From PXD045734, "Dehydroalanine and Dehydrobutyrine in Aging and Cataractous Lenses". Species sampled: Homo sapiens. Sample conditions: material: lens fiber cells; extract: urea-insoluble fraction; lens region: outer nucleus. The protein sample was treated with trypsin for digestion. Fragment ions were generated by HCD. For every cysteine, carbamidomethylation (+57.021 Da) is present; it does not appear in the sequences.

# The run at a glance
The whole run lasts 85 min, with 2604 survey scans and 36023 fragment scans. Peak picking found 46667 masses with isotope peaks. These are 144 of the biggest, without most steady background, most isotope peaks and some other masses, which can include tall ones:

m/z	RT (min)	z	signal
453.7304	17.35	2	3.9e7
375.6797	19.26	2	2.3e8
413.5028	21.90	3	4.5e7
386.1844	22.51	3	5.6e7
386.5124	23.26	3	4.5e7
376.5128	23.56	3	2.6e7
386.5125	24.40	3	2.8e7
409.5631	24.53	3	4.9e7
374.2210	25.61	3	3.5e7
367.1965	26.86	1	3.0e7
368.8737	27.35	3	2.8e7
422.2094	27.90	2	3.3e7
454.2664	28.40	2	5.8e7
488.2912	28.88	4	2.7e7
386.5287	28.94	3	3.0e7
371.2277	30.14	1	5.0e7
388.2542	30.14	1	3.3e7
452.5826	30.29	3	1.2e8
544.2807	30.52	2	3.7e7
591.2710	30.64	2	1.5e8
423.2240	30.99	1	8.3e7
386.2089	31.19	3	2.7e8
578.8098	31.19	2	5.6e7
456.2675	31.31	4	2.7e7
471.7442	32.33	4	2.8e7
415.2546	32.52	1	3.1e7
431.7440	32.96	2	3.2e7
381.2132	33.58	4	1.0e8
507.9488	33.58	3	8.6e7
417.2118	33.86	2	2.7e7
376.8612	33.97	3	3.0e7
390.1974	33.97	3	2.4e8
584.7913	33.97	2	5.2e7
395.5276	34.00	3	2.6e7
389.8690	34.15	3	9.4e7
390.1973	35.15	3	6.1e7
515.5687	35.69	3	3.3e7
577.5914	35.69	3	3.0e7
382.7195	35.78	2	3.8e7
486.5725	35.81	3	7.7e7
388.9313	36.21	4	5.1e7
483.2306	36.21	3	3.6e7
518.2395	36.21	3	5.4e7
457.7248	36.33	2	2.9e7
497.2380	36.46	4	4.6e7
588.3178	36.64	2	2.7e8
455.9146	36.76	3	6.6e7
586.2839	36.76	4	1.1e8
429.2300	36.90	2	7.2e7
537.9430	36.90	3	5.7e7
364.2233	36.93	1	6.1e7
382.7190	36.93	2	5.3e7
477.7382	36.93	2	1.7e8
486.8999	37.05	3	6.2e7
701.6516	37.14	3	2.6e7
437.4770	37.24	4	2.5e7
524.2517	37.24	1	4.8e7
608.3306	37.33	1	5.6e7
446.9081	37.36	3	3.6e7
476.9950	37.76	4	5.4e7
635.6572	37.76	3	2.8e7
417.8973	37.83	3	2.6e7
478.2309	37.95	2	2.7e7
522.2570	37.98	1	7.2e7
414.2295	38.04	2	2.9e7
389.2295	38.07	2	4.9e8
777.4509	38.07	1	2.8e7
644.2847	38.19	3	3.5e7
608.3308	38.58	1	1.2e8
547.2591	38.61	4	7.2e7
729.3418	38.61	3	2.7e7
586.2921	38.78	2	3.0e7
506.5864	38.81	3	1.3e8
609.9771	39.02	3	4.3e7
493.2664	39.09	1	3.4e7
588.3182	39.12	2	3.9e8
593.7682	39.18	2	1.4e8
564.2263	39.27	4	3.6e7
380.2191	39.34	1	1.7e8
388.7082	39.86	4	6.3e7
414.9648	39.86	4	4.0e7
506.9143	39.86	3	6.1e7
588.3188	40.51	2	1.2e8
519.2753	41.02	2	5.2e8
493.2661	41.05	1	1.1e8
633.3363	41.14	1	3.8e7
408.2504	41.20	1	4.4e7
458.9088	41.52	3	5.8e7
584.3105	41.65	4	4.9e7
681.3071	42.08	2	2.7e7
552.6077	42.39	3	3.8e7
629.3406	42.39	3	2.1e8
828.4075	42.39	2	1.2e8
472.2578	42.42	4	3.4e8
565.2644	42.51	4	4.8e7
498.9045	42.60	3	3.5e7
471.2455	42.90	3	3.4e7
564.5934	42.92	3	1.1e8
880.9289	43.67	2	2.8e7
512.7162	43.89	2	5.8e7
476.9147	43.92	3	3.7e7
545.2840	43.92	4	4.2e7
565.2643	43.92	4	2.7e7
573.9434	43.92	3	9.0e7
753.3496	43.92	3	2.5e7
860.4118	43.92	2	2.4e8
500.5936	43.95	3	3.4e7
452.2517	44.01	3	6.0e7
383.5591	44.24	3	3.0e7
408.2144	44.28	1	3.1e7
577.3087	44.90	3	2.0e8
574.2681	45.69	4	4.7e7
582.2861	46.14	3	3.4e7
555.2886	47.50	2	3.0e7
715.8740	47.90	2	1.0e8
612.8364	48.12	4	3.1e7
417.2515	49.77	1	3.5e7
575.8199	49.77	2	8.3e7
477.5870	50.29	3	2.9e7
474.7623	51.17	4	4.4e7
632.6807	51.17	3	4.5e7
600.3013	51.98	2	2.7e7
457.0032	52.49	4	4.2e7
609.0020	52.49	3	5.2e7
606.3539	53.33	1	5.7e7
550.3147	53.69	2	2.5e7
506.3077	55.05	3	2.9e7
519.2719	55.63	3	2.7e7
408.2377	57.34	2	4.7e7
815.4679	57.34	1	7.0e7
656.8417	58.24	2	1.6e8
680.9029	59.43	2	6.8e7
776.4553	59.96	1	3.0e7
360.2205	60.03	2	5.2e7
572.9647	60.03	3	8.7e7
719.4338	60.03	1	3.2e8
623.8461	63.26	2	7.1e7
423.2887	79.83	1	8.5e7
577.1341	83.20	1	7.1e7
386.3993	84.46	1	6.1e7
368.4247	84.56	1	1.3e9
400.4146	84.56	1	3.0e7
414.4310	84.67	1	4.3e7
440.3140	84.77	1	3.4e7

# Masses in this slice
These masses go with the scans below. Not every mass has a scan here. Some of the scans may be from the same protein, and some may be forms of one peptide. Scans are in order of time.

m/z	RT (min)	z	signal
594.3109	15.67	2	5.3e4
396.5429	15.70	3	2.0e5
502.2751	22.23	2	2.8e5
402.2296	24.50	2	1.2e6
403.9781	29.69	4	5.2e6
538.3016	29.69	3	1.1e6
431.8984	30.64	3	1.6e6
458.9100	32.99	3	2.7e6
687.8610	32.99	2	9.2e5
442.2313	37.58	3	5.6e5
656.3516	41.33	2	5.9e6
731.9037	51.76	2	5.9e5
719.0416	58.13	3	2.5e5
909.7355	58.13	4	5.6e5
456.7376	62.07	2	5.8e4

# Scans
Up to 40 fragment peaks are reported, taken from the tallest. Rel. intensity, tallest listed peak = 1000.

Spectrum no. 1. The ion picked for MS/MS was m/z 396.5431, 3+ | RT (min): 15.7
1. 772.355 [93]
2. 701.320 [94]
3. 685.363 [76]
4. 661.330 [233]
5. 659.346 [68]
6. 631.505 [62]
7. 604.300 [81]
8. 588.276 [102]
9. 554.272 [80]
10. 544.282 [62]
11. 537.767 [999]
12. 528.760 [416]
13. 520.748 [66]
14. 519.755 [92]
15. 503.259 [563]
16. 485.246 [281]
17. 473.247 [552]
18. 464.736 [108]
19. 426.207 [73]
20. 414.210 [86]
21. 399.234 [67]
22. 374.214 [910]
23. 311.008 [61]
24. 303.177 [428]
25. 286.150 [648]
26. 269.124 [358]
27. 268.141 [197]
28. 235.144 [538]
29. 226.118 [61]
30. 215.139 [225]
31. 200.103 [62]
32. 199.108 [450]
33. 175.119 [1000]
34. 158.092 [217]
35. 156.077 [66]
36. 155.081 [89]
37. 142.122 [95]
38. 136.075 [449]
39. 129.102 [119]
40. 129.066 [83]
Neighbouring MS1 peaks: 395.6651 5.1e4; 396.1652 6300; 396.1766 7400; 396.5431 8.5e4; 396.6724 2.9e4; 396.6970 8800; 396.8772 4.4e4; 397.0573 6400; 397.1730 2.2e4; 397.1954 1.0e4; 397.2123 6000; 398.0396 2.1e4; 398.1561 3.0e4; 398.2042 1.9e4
Explained peaks:
mz,ion
175.119,y1 +R
303.177,y2 +Q
374.214,y3 +A
503.259,y4 +E
604.300,y5 +T
661.330,y6 +G
473.247,y8++ +RQ
537.767,y9++ +E
399.234,b3 +LER
685.363,b6 +QGT
158.092,y1-NH3
286.150,y2-NH3
485.246,y4-H2O
772.355,y7-NH3
464.736,y8-NH3++
528.760,y9-H2O++
215.139,a2
200.103,internal AQ
414.210,internal ERQ
Ranked matches:
#1 LERQGTEAQR | 99%
Protein: Filensin (BFSP1, Q12934)

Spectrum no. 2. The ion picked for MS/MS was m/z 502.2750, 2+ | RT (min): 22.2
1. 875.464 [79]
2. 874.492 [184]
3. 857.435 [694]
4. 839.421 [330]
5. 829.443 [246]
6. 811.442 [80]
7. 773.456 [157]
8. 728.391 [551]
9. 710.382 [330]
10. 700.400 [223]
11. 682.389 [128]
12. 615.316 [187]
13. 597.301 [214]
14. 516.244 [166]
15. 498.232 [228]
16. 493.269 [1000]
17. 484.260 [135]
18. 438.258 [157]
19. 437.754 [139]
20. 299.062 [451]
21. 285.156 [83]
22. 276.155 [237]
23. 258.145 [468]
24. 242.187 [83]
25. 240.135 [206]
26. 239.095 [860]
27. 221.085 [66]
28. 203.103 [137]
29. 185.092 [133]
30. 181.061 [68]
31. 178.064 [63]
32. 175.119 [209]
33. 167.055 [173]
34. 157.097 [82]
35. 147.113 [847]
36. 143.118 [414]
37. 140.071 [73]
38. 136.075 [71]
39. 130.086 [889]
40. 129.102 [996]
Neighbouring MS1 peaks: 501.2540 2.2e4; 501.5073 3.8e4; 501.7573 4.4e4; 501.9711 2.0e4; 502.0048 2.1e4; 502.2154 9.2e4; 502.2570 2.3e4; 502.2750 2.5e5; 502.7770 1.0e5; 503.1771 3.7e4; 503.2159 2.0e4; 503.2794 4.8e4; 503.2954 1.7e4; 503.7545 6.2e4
Explained peaks:
mz,ion
147.113,y1 +K
276.155,y2 +E
773.456,y6
874.492,y7 +T
437.754,y7++
516.244,b4
615.316,b5 +V
728.391,b6 +L
857.435,b7 +E
129.102,y1-H2O
130.086,y1-NH3
258.145,y2-H2O
498.232,b4-H2O
597.301,b5-H2O
710.382,b6-H2O
839.421,b7-H2O
203.103,a2
700.400,a6
829.443,a7
493.269,precursor-H2O++
Ranked matches:
#1 ETERVLEK | 99%
Protein: Filensin (BFSP1, Q12934)

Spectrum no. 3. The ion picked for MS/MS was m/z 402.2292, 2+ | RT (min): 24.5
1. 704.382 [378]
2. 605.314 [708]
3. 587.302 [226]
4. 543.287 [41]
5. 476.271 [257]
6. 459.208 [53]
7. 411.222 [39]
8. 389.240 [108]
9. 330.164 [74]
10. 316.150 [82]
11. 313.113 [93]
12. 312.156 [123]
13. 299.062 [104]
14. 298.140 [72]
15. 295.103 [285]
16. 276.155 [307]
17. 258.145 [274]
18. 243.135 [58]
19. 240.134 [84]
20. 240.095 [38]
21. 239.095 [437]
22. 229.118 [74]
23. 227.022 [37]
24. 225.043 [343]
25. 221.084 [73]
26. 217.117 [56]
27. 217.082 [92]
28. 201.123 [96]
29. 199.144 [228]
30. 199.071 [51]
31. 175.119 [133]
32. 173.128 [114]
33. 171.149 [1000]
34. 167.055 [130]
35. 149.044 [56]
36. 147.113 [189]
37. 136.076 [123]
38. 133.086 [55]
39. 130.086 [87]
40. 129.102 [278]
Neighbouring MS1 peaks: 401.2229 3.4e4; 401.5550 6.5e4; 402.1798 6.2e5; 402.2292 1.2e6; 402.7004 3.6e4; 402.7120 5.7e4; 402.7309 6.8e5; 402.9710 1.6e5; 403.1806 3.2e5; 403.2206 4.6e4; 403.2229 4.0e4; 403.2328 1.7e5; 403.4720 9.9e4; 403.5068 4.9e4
Explained peaks:
mz,ion
147.113,y1 +K
276.155,y2 +E
389.240,y3 +I
476.271,y4 +S
605.314,y5 +E
704.382,y6 +V
199.144,b2 +VV
129.102,y1-H2O
130.086,y1-NH3
258.145,y2-H2O
587.302,y5-H2O
171.149,a2
173.128,internal SI-CO
199.071,internal ES-H2O
201.123,internal SI
217.082,internal ES
229.118,internal VE
243.135,internal IE
298.140,internal VES-H2O
312.156,internal ESI-H2O
316.150,internal VES
330.164,internal ESI
459.208,internal ESIE
Ranked matches:
#1 VVESIEK | 99%
Protein: Filensin (BFSP1, Q12934) (or a close relative)

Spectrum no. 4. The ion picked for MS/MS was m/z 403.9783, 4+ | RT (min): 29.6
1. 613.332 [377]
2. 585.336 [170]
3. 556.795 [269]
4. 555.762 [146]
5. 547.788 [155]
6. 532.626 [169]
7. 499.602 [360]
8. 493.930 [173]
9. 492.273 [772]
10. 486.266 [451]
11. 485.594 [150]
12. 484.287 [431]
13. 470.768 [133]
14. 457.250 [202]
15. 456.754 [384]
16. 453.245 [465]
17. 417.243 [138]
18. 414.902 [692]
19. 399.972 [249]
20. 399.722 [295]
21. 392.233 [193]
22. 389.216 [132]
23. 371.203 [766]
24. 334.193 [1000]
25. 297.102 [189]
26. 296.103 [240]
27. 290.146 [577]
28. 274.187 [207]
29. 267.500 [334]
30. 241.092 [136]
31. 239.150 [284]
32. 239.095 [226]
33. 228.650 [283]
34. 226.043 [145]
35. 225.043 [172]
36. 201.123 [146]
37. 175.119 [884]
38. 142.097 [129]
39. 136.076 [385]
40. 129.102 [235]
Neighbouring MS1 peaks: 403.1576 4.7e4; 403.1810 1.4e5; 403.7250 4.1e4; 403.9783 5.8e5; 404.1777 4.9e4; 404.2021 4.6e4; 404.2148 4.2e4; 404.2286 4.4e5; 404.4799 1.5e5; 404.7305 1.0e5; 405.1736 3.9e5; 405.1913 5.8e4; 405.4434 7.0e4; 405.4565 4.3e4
Explained peaks:
mz,ion
175.119,y1 +R
417.243,y3 +LE
267.500,y6+++ +RAR
334.193,y8+++ +AE
414.902,y10+++ +LE
453.245,y11+++ +D
371.203,b3 +VRD
484.287,b4 +L
613.332,b5 +E
392.233,y6-NH3++
456.754,y7-NH3++
492.273,y8-NH3++
556.795,y9-NH3++
239.150,b2-NH3
585.336,a5
399.722,precursor-NH3++++
399.972,precursor-NH3++++ isotope
Ranked matches:
#1 VRDLEAERARLER | 99%
Protein: Filensin (BFSP1, Q12934)

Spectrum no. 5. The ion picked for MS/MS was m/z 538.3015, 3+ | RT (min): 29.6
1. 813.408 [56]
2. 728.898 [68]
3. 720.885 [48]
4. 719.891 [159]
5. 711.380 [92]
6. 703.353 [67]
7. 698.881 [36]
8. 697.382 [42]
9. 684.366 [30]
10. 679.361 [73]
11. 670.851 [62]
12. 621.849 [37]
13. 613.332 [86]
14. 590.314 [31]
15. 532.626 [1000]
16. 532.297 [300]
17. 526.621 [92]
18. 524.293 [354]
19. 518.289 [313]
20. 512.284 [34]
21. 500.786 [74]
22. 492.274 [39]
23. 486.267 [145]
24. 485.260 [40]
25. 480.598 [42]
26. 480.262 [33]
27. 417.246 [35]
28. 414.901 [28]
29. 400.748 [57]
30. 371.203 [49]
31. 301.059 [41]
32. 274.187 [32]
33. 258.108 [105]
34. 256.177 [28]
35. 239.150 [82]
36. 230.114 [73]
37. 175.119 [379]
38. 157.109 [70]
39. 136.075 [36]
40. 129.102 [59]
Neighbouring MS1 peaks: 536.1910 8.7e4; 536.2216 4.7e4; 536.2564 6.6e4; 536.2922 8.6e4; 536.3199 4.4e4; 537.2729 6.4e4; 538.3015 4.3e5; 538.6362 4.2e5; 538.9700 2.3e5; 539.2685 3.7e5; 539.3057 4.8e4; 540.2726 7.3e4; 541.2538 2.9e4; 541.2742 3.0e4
Same neutral mass as scan 4, in a different charge state and at about the same time. The peaks in common include that scan's b3, b5, y1, y3 and y10+++.
Explained peaks:
mz,ion
175.119,y1 +R
417.246,y3 +LE
400.748,y6++ +RAR
500.786,y8++ +AE
621.849,y10++ +LE
414.901,y10+++
679.361,y11++ +D
256.177,b2 +VR
371.203,b3 +D
613.332,b5 +LE
684.366,b6 +A
813.408,b7 +E
485.260,b8++ +R
719.891,b12++
157.109,y1-H2O
492.274,y8-NH3++
670.851,y11-NH3++
239.150,b2-NH3
590.314,b10-NH3++
711.380,b12-NH3++
532.297,precursor-H2O+++
532.626,precursor-NH3+++
Ranked matches:
#1 VRDLEAERARLER | 99%
Protein: Filensin (BFSP1, Q12934)

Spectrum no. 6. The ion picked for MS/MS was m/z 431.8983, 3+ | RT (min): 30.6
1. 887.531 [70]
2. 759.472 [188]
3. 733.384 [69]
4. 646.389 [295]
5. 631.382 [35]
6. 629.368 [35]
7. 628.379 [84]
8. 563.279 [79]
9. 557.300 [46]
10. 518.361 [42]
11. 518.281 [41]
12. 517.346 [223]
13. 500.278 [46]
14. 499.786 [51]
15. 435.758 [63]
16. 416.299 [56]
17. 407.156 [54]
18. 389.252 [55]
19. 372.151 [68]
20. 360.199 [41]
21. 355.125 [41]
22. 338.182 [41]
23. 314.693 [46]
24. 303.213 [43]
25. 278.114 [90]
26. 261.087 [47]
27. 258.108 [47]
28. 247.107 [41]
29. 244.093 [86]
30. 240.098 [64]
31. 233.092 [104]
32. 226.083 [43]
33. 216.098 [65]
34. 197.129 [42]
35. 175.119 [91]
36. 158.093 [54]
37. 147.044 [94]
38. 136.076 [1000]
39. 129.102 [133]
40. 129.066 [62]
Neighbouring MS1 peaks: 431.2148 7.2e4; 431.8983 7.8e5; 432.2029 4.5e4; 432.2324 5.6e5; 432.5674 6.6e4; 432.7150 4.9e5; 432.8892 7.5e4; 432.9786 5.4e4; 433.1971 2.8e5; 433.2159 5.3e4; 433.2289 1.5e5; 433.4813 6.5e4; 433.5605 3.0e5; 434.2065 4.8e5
Explained peaks:
mz,ion
303.213,y2 +RK
416.299,y3 +L
517.346,y4 +T
646.389,y5 +E
759.472,y6 +I
887.531,y7 +Q
278.114,b2 +YN
407.156,b3 +E
129.102,y1-H2O
628.379,y5-H2O
629.368,y5-NH3
314.693,y5-H2O++
435.758,y7-NH3++
499.786,y8-H2O++
500.278,y8-NH3++
557.300,y9-NH3++
261.087,b2-NH3
216.098,internal NE-CO
226.083,internal NE-H2O
240.098,internal EQ-H2O
244.093,internal NE
258.108,internal EQ
372.151,internal NEQ
136.076,Imm-Y
Ranked matches:
#1 YNEQIETLRK | 99%
Protein: Filensin (BFSP1, Q12934)

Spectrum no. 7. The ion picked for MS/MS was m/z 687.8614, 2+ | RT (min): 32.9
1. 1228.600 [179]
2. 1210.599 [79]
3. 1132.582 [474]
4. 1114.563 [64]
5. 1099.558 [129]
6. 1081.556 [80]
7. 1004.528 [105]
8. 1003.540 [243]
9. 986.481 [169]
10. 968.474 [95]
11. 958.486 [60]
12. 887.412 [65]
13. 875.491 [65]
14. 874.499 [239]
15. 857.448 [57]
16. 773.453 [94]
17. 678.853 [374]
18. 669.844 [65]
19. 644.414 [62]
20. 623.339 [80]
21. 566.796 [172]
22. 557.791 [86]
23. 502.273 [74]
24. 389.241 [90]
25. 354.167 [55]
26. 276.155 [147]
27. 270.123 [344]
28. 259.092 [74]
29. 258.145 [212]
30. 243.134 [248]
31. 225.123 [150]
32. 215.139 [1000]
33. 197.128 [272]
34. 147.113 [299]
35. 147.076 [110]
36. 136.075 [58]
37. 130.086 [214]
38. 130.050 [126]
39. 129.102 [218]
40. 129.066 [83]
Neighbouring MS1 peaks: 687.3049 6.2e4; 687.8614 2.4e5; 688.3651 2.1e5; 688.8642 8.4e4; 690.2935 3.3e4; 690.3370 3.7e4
Against scan 2, this peptide measures about 371.17 Da heavier. The peaks in common include that scan's y1, y2, y6 and y7. Moved by the same mass, divided by the ion's charge: that scan's b4 to 887.412 (b7 here), b5 to 986.481 (b8 here), b6 to 1099.558 (b9 here), b7 to 1228.600 (b10 here), y7++ to 623.339 (y10++ here).
Explained peaks:
mz,ion
147.113,y1 +K
276.155,y2 +E
389.241,y3 +L
644.414,y5 +RV
773.453,y6 +E
874.499,y7 +T
1003.540,y8 +E
502.273,y8++
1132.582,y9 +E
566.796,y9++
623.339,y10++ +I
243.134,b2 +EI
887.412,b7
986.481,b8 +V
1099.558,b9 +L
1228.600,b10 +E
129.102,y1-H2O
130.086,y1-NH3
258.145,y2-H2O
1114.563,y9-H2O
557.791,y9-H2O++
225.123,b2-H2O
354.167,b3-H2O
968.474,b8-H2O
1081.556,b9-H2O
1210.599,b10-H2O
215.139,a2
958.486,a8
678.853,precursor-H2O++
259.092,internal EE
Ranked matches:
#1 EIEETERVLEK | 99%
Protein: Filensin (BFSP1, Q12934)

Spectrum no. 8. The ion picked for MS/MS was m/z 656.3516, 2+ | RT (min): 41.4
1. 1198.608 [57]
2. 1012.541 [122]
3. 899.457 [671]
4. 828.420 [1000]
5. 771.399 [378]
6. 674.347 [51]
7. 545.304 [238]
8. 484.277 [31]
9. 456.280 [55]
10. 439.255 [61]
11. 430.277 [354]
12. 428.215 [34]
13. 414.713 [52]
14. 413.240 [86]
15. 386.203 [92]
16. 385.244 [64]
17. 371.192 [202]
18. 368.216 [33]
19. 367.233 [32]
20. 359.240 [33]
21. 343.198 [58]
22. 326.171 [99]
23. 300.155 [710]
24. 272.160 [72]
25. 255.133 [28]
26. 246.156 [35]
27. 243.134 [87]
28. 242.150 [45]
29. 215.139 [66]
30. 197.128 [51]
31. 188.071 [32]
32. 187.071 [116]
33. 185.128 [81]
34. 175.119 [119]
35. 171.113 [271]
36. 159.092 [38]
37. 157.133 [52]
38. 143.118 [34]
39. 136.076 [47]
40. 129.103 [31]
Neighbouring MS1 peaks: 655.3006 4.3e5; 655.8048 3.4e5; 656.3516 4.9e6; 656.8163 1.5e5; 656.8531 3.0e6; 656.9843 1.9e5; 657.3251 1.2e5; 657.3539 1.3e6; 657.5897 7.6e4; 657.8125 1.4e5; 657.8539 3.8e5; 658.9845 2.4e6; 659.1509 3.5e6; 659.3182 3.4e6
Explained peaks:
mz,ion
175.119,y1 +R
246.156,y2 +A
359.240,y3 +L
430.277,y4 +A
545.304,y5 +D
674.347,y6 +E
771.399,y7 +P
386.203,y7++
828.420,y8 +G
414.713,y8++
899.457,y9 +A
1012.541,y10 +L
1198.608,y12 +GE
171.113,b2 +LG
300.155,b3 +E
413.240,b4 +L
484.277,b5 +A
143.118,a2
272.160,a3
385.244,a4
456.280,a5
157.133,internal LA-CO
185.128,internal LA
187.071,internal GE
215.139,internal EL-CO
242.150,internal LAG
243.134,internal EL
371.192,internal GELA
Ranked matches:
#1 LGELAGPEDALAR | 99%
Protein: Filensin (BFSP1, Q12934)

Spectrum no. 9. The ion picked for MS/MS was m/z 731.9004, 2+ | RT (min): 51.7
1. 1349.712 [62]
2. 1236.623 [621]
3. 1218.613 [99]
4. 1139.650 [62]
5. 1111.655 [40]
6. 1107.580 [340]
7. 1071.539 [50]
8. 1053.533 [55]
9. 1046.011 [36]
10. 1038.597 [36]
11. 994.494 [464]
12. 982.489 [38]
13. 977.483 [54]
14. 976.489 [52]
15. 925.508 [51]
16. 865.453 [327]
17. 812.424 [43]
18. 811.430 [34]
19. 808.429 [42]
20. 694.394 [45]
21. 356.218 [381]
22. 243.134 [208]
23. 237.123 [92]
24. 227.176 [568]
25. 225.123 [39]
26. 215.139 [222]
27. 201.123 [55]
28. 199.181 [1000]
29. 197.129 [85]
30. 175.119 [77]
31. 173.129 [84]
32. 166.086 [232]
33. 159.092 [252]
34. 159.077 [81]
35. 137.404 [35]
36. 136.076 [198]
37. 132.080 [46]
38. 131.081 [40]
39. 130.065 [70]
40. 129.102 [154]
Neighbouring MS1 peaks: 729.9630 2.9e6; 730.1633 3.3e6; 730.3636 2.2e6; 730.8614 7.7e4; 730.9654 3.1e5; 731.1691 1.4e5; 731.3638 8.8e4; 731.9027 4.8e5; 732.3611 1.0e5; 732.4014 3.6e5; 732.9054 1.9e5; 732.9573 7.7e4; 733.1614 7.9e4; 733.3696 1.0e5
Explained peaks:
mz,ion
166.086,y1 +F
237.123,y2 +A
694.394,y6
808.429,y7 +N
865.453,y8 +G
994.494,y9 +E
1107.580,y10 +I
1236.623,y11 +E
1349.712,y12 +I
227.176,b2 +II
356.218,b3 +E
925.508,b8
1038.597,b9 +L
1139.650,b10 +T
976.489,y9-H2O
1218.613,y11-H2O
199.181,a2
131.081,internal SA-CO
159.077,internal SA
197.129,internal LT-H2O
215.139,internal LT
225.123,internal IE-H2O
243.134,internal IE
Ranked matches:
#1 IIEIEGNRLTSAF | 99%
Protein: Filensin (BFSP1, Q12934)

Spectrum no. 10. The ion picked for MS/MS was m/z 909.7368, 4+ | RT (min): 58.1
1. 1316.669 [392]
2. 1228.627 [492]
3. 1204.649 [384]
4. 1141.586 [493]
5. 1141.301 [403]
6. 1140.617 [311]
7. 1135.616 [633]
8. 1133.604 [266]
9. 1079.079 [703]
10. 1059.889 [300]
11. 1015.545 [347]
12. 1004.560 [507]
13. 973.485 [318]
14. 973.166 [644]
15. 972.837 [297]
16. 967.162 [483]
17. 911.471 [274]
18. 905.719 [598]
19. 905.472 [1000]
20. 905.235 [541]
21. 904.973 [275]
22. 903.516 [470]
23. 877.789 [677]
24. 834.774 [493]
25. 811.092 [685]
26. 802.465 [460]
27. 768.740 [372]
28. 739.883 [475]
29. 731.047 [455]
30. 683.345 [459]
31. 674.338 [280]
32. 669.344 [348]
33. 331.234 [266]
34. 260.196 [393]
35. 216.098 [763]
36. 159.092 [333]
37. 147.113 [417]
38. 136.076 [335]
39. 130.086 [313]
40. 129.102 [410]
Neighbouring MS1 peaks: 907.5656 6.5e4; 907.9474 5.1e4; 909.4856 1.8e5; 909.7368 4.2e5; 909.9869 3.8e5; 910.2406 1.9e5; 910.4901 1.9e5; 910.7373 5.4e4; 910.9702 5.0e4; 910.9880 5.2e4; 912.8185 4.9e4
Explained peaks:
mz,ion
147.113,y1 +K
260.196,y2 +I
331.234,y3 +A
802.465,y7
903.516,y8 +T
1004.560,y9 +T
1133.604,y10 +Q[+0.9840]
1204.649,y11 +A
1079.079,y19++
1135.616,y20++ +L
1059.889,y28+++
1140.617,y30+++ +LE
216.098,b2 +SQ
1141.586,b10
1228.627,b11 +S
683.345,b12++ +H
739.883,b13++ +L
811.092,b21+++
834.774,b22+++ +A
877.789,b23+++ +Q[+0.9840]
911.471,b24+++ +T
129.102,y1-H2O
130.086,y1-NH3
674.338,b12-H2O++
904.973,precursor-H2O++++
905.235,precursor-NH3++++
Ranked matches:
#1 SQLEEGREVLSHLQAQRVELQAQ[+0.9840]TTTLEQAIK with an M+1 precursor | 75%
#2 SQLEEGREVLSHLQAQ[+0.9840]RVELQAQ[+0.9840]TTTLEQAIK | 5%
#3 something unlisted | 20%
Protein: Filensin (BFSP1, Q12934)

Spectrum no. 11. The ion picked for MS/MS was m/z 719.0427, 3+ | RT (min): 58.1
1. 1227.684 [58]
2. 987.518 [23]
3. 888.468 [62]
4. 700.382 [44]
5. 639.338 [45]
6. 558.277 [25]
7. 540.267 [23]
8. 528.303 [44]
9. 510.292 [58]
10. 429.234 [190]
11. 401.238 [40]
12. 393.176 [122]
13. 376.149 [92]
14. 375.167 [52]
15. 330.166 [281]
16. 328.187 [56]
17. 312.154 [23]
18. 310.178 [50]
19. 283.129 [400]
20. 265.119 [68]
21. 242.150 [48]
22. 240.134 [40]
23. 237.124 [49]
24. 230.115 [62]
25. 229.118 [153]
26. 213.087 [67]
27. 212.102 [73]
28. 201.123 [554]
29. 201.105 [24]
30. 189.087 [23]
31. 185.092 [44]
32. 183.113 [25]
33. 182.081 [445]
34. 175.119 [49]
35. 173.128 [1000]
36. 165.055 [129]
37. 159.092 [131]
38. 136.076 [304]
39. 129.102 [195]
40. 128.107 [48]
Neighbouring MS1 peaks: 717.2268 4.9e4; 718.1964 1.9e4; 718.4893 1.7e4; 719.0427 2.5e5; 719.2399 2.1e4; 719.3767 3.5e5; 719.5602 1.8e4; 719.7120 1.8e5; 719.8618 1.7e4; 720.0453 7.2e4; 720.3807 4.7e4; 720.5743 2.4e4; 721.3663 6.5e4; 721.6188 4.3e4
Explained peaks:
mz,ion
182.081,y1 +Y
283.129,y2 +T
201.123,b2 +TV
330.166,b3 +E
429.234,b4 +V
528.303,b5 +V
1227.684,b11
987.518,b18++
265.119,y2-H2O
393.176,y3-H2O
183.113,b2-H2O
312.154,b3-H2O
510.292,b5-H2O
639.338,b6-H2O
173.128,a2
401.238,a4
189.087,internal ST
212.102,internal QT-H2O
229.118,internal VE
230.115,internal QT
242.150,internal IQ
310.178,internal VEV-H2O
328.187,internal VEV
136.076,Imm-Y
Ranked matches:
#1 TVEVVESIEKISTESIQTY | 90%
Protein: Filensin (BFSP1, Q12934)

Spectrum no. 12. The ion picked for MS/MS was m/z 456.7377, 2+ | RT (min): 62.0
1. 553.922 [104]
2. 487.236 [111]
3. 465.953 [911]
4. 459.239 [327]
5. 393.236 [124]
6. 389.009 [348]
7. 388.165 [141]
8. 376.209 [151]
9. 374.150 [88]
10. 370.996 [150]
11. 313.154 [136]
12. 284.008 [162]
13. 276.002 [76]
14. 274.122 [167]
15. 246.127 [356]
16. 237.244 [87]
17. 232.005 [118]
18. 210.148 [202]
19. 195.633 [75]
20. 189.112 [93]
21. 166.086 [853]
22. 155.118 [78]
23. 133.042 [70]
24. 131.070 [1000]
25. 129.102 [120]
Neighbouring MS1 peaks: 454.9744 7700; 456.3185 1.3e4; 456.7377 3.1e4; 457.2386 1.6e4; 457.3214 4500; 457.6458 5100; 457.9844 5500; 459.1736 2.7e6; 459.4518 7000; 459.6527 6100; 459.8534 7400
Explained peaks:
mz,ion
166.086,y1 +F
313.154,y2 +F
274.122,b2 +CI
388.165,b4 +GG
487.236,b5 +V
133.042,a1
246.127,a2
459.239,a5
Ranked matches:
#1 CIGGVIFF | 99%
Protein: Fructose-bisphosphate aldolase C (ALDOC, P09972)

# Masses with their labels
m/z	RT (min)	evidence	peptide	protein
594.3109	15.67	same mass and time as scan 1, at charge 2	LERQGTEAQR	BFSP1
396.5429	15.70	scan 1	LERQGTEAQR	BFSP1
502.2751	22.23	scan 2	ETERVLEK	BFSP1
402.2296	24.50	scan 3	VVESIEK	BFSP1 (or a close relative)
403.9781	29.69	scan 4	VRDLEAERARLER	BFSP1
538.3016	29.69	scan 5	VRDLEAERARLER	BFSP1
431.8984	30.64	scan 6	YNEQIETLRK	BFSP1
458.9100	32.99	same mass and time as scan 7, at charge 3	EIEETERVLEK	BFSP1
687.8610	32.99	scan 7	EIEETERVLEK	BFSP1
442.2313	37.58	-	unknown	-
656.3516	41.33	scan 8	LGELAGPEDALAR	BFSP1
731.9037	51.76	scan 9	IIEIEGNRLTSAF	BFSP1
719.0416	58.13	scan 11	TVEVVESIEKISTESIQTY	BFSP1
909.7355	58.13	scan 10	SQLEEGREVLSHLQAQRVELQAQ[+0.9840]TTTLEQAIK with an M+1 precursor (modification uncertain)	BFSP1
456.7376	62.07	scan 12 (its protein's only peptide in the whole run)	CIGGVIFF	ALDOC (rests on one peptide)

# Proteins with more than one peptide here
- Scans 1, 2, 3, 4, 5, 6, 7, 8, 9, 10 and 11: 10 peptides of Filensin (BFSP1, Q12934). These scans cover residues 78-90, 99-118, 223-254, 267-287, 312-324 and 621-639 of its 665 residues. 1 of the peptides could also come from a close relative.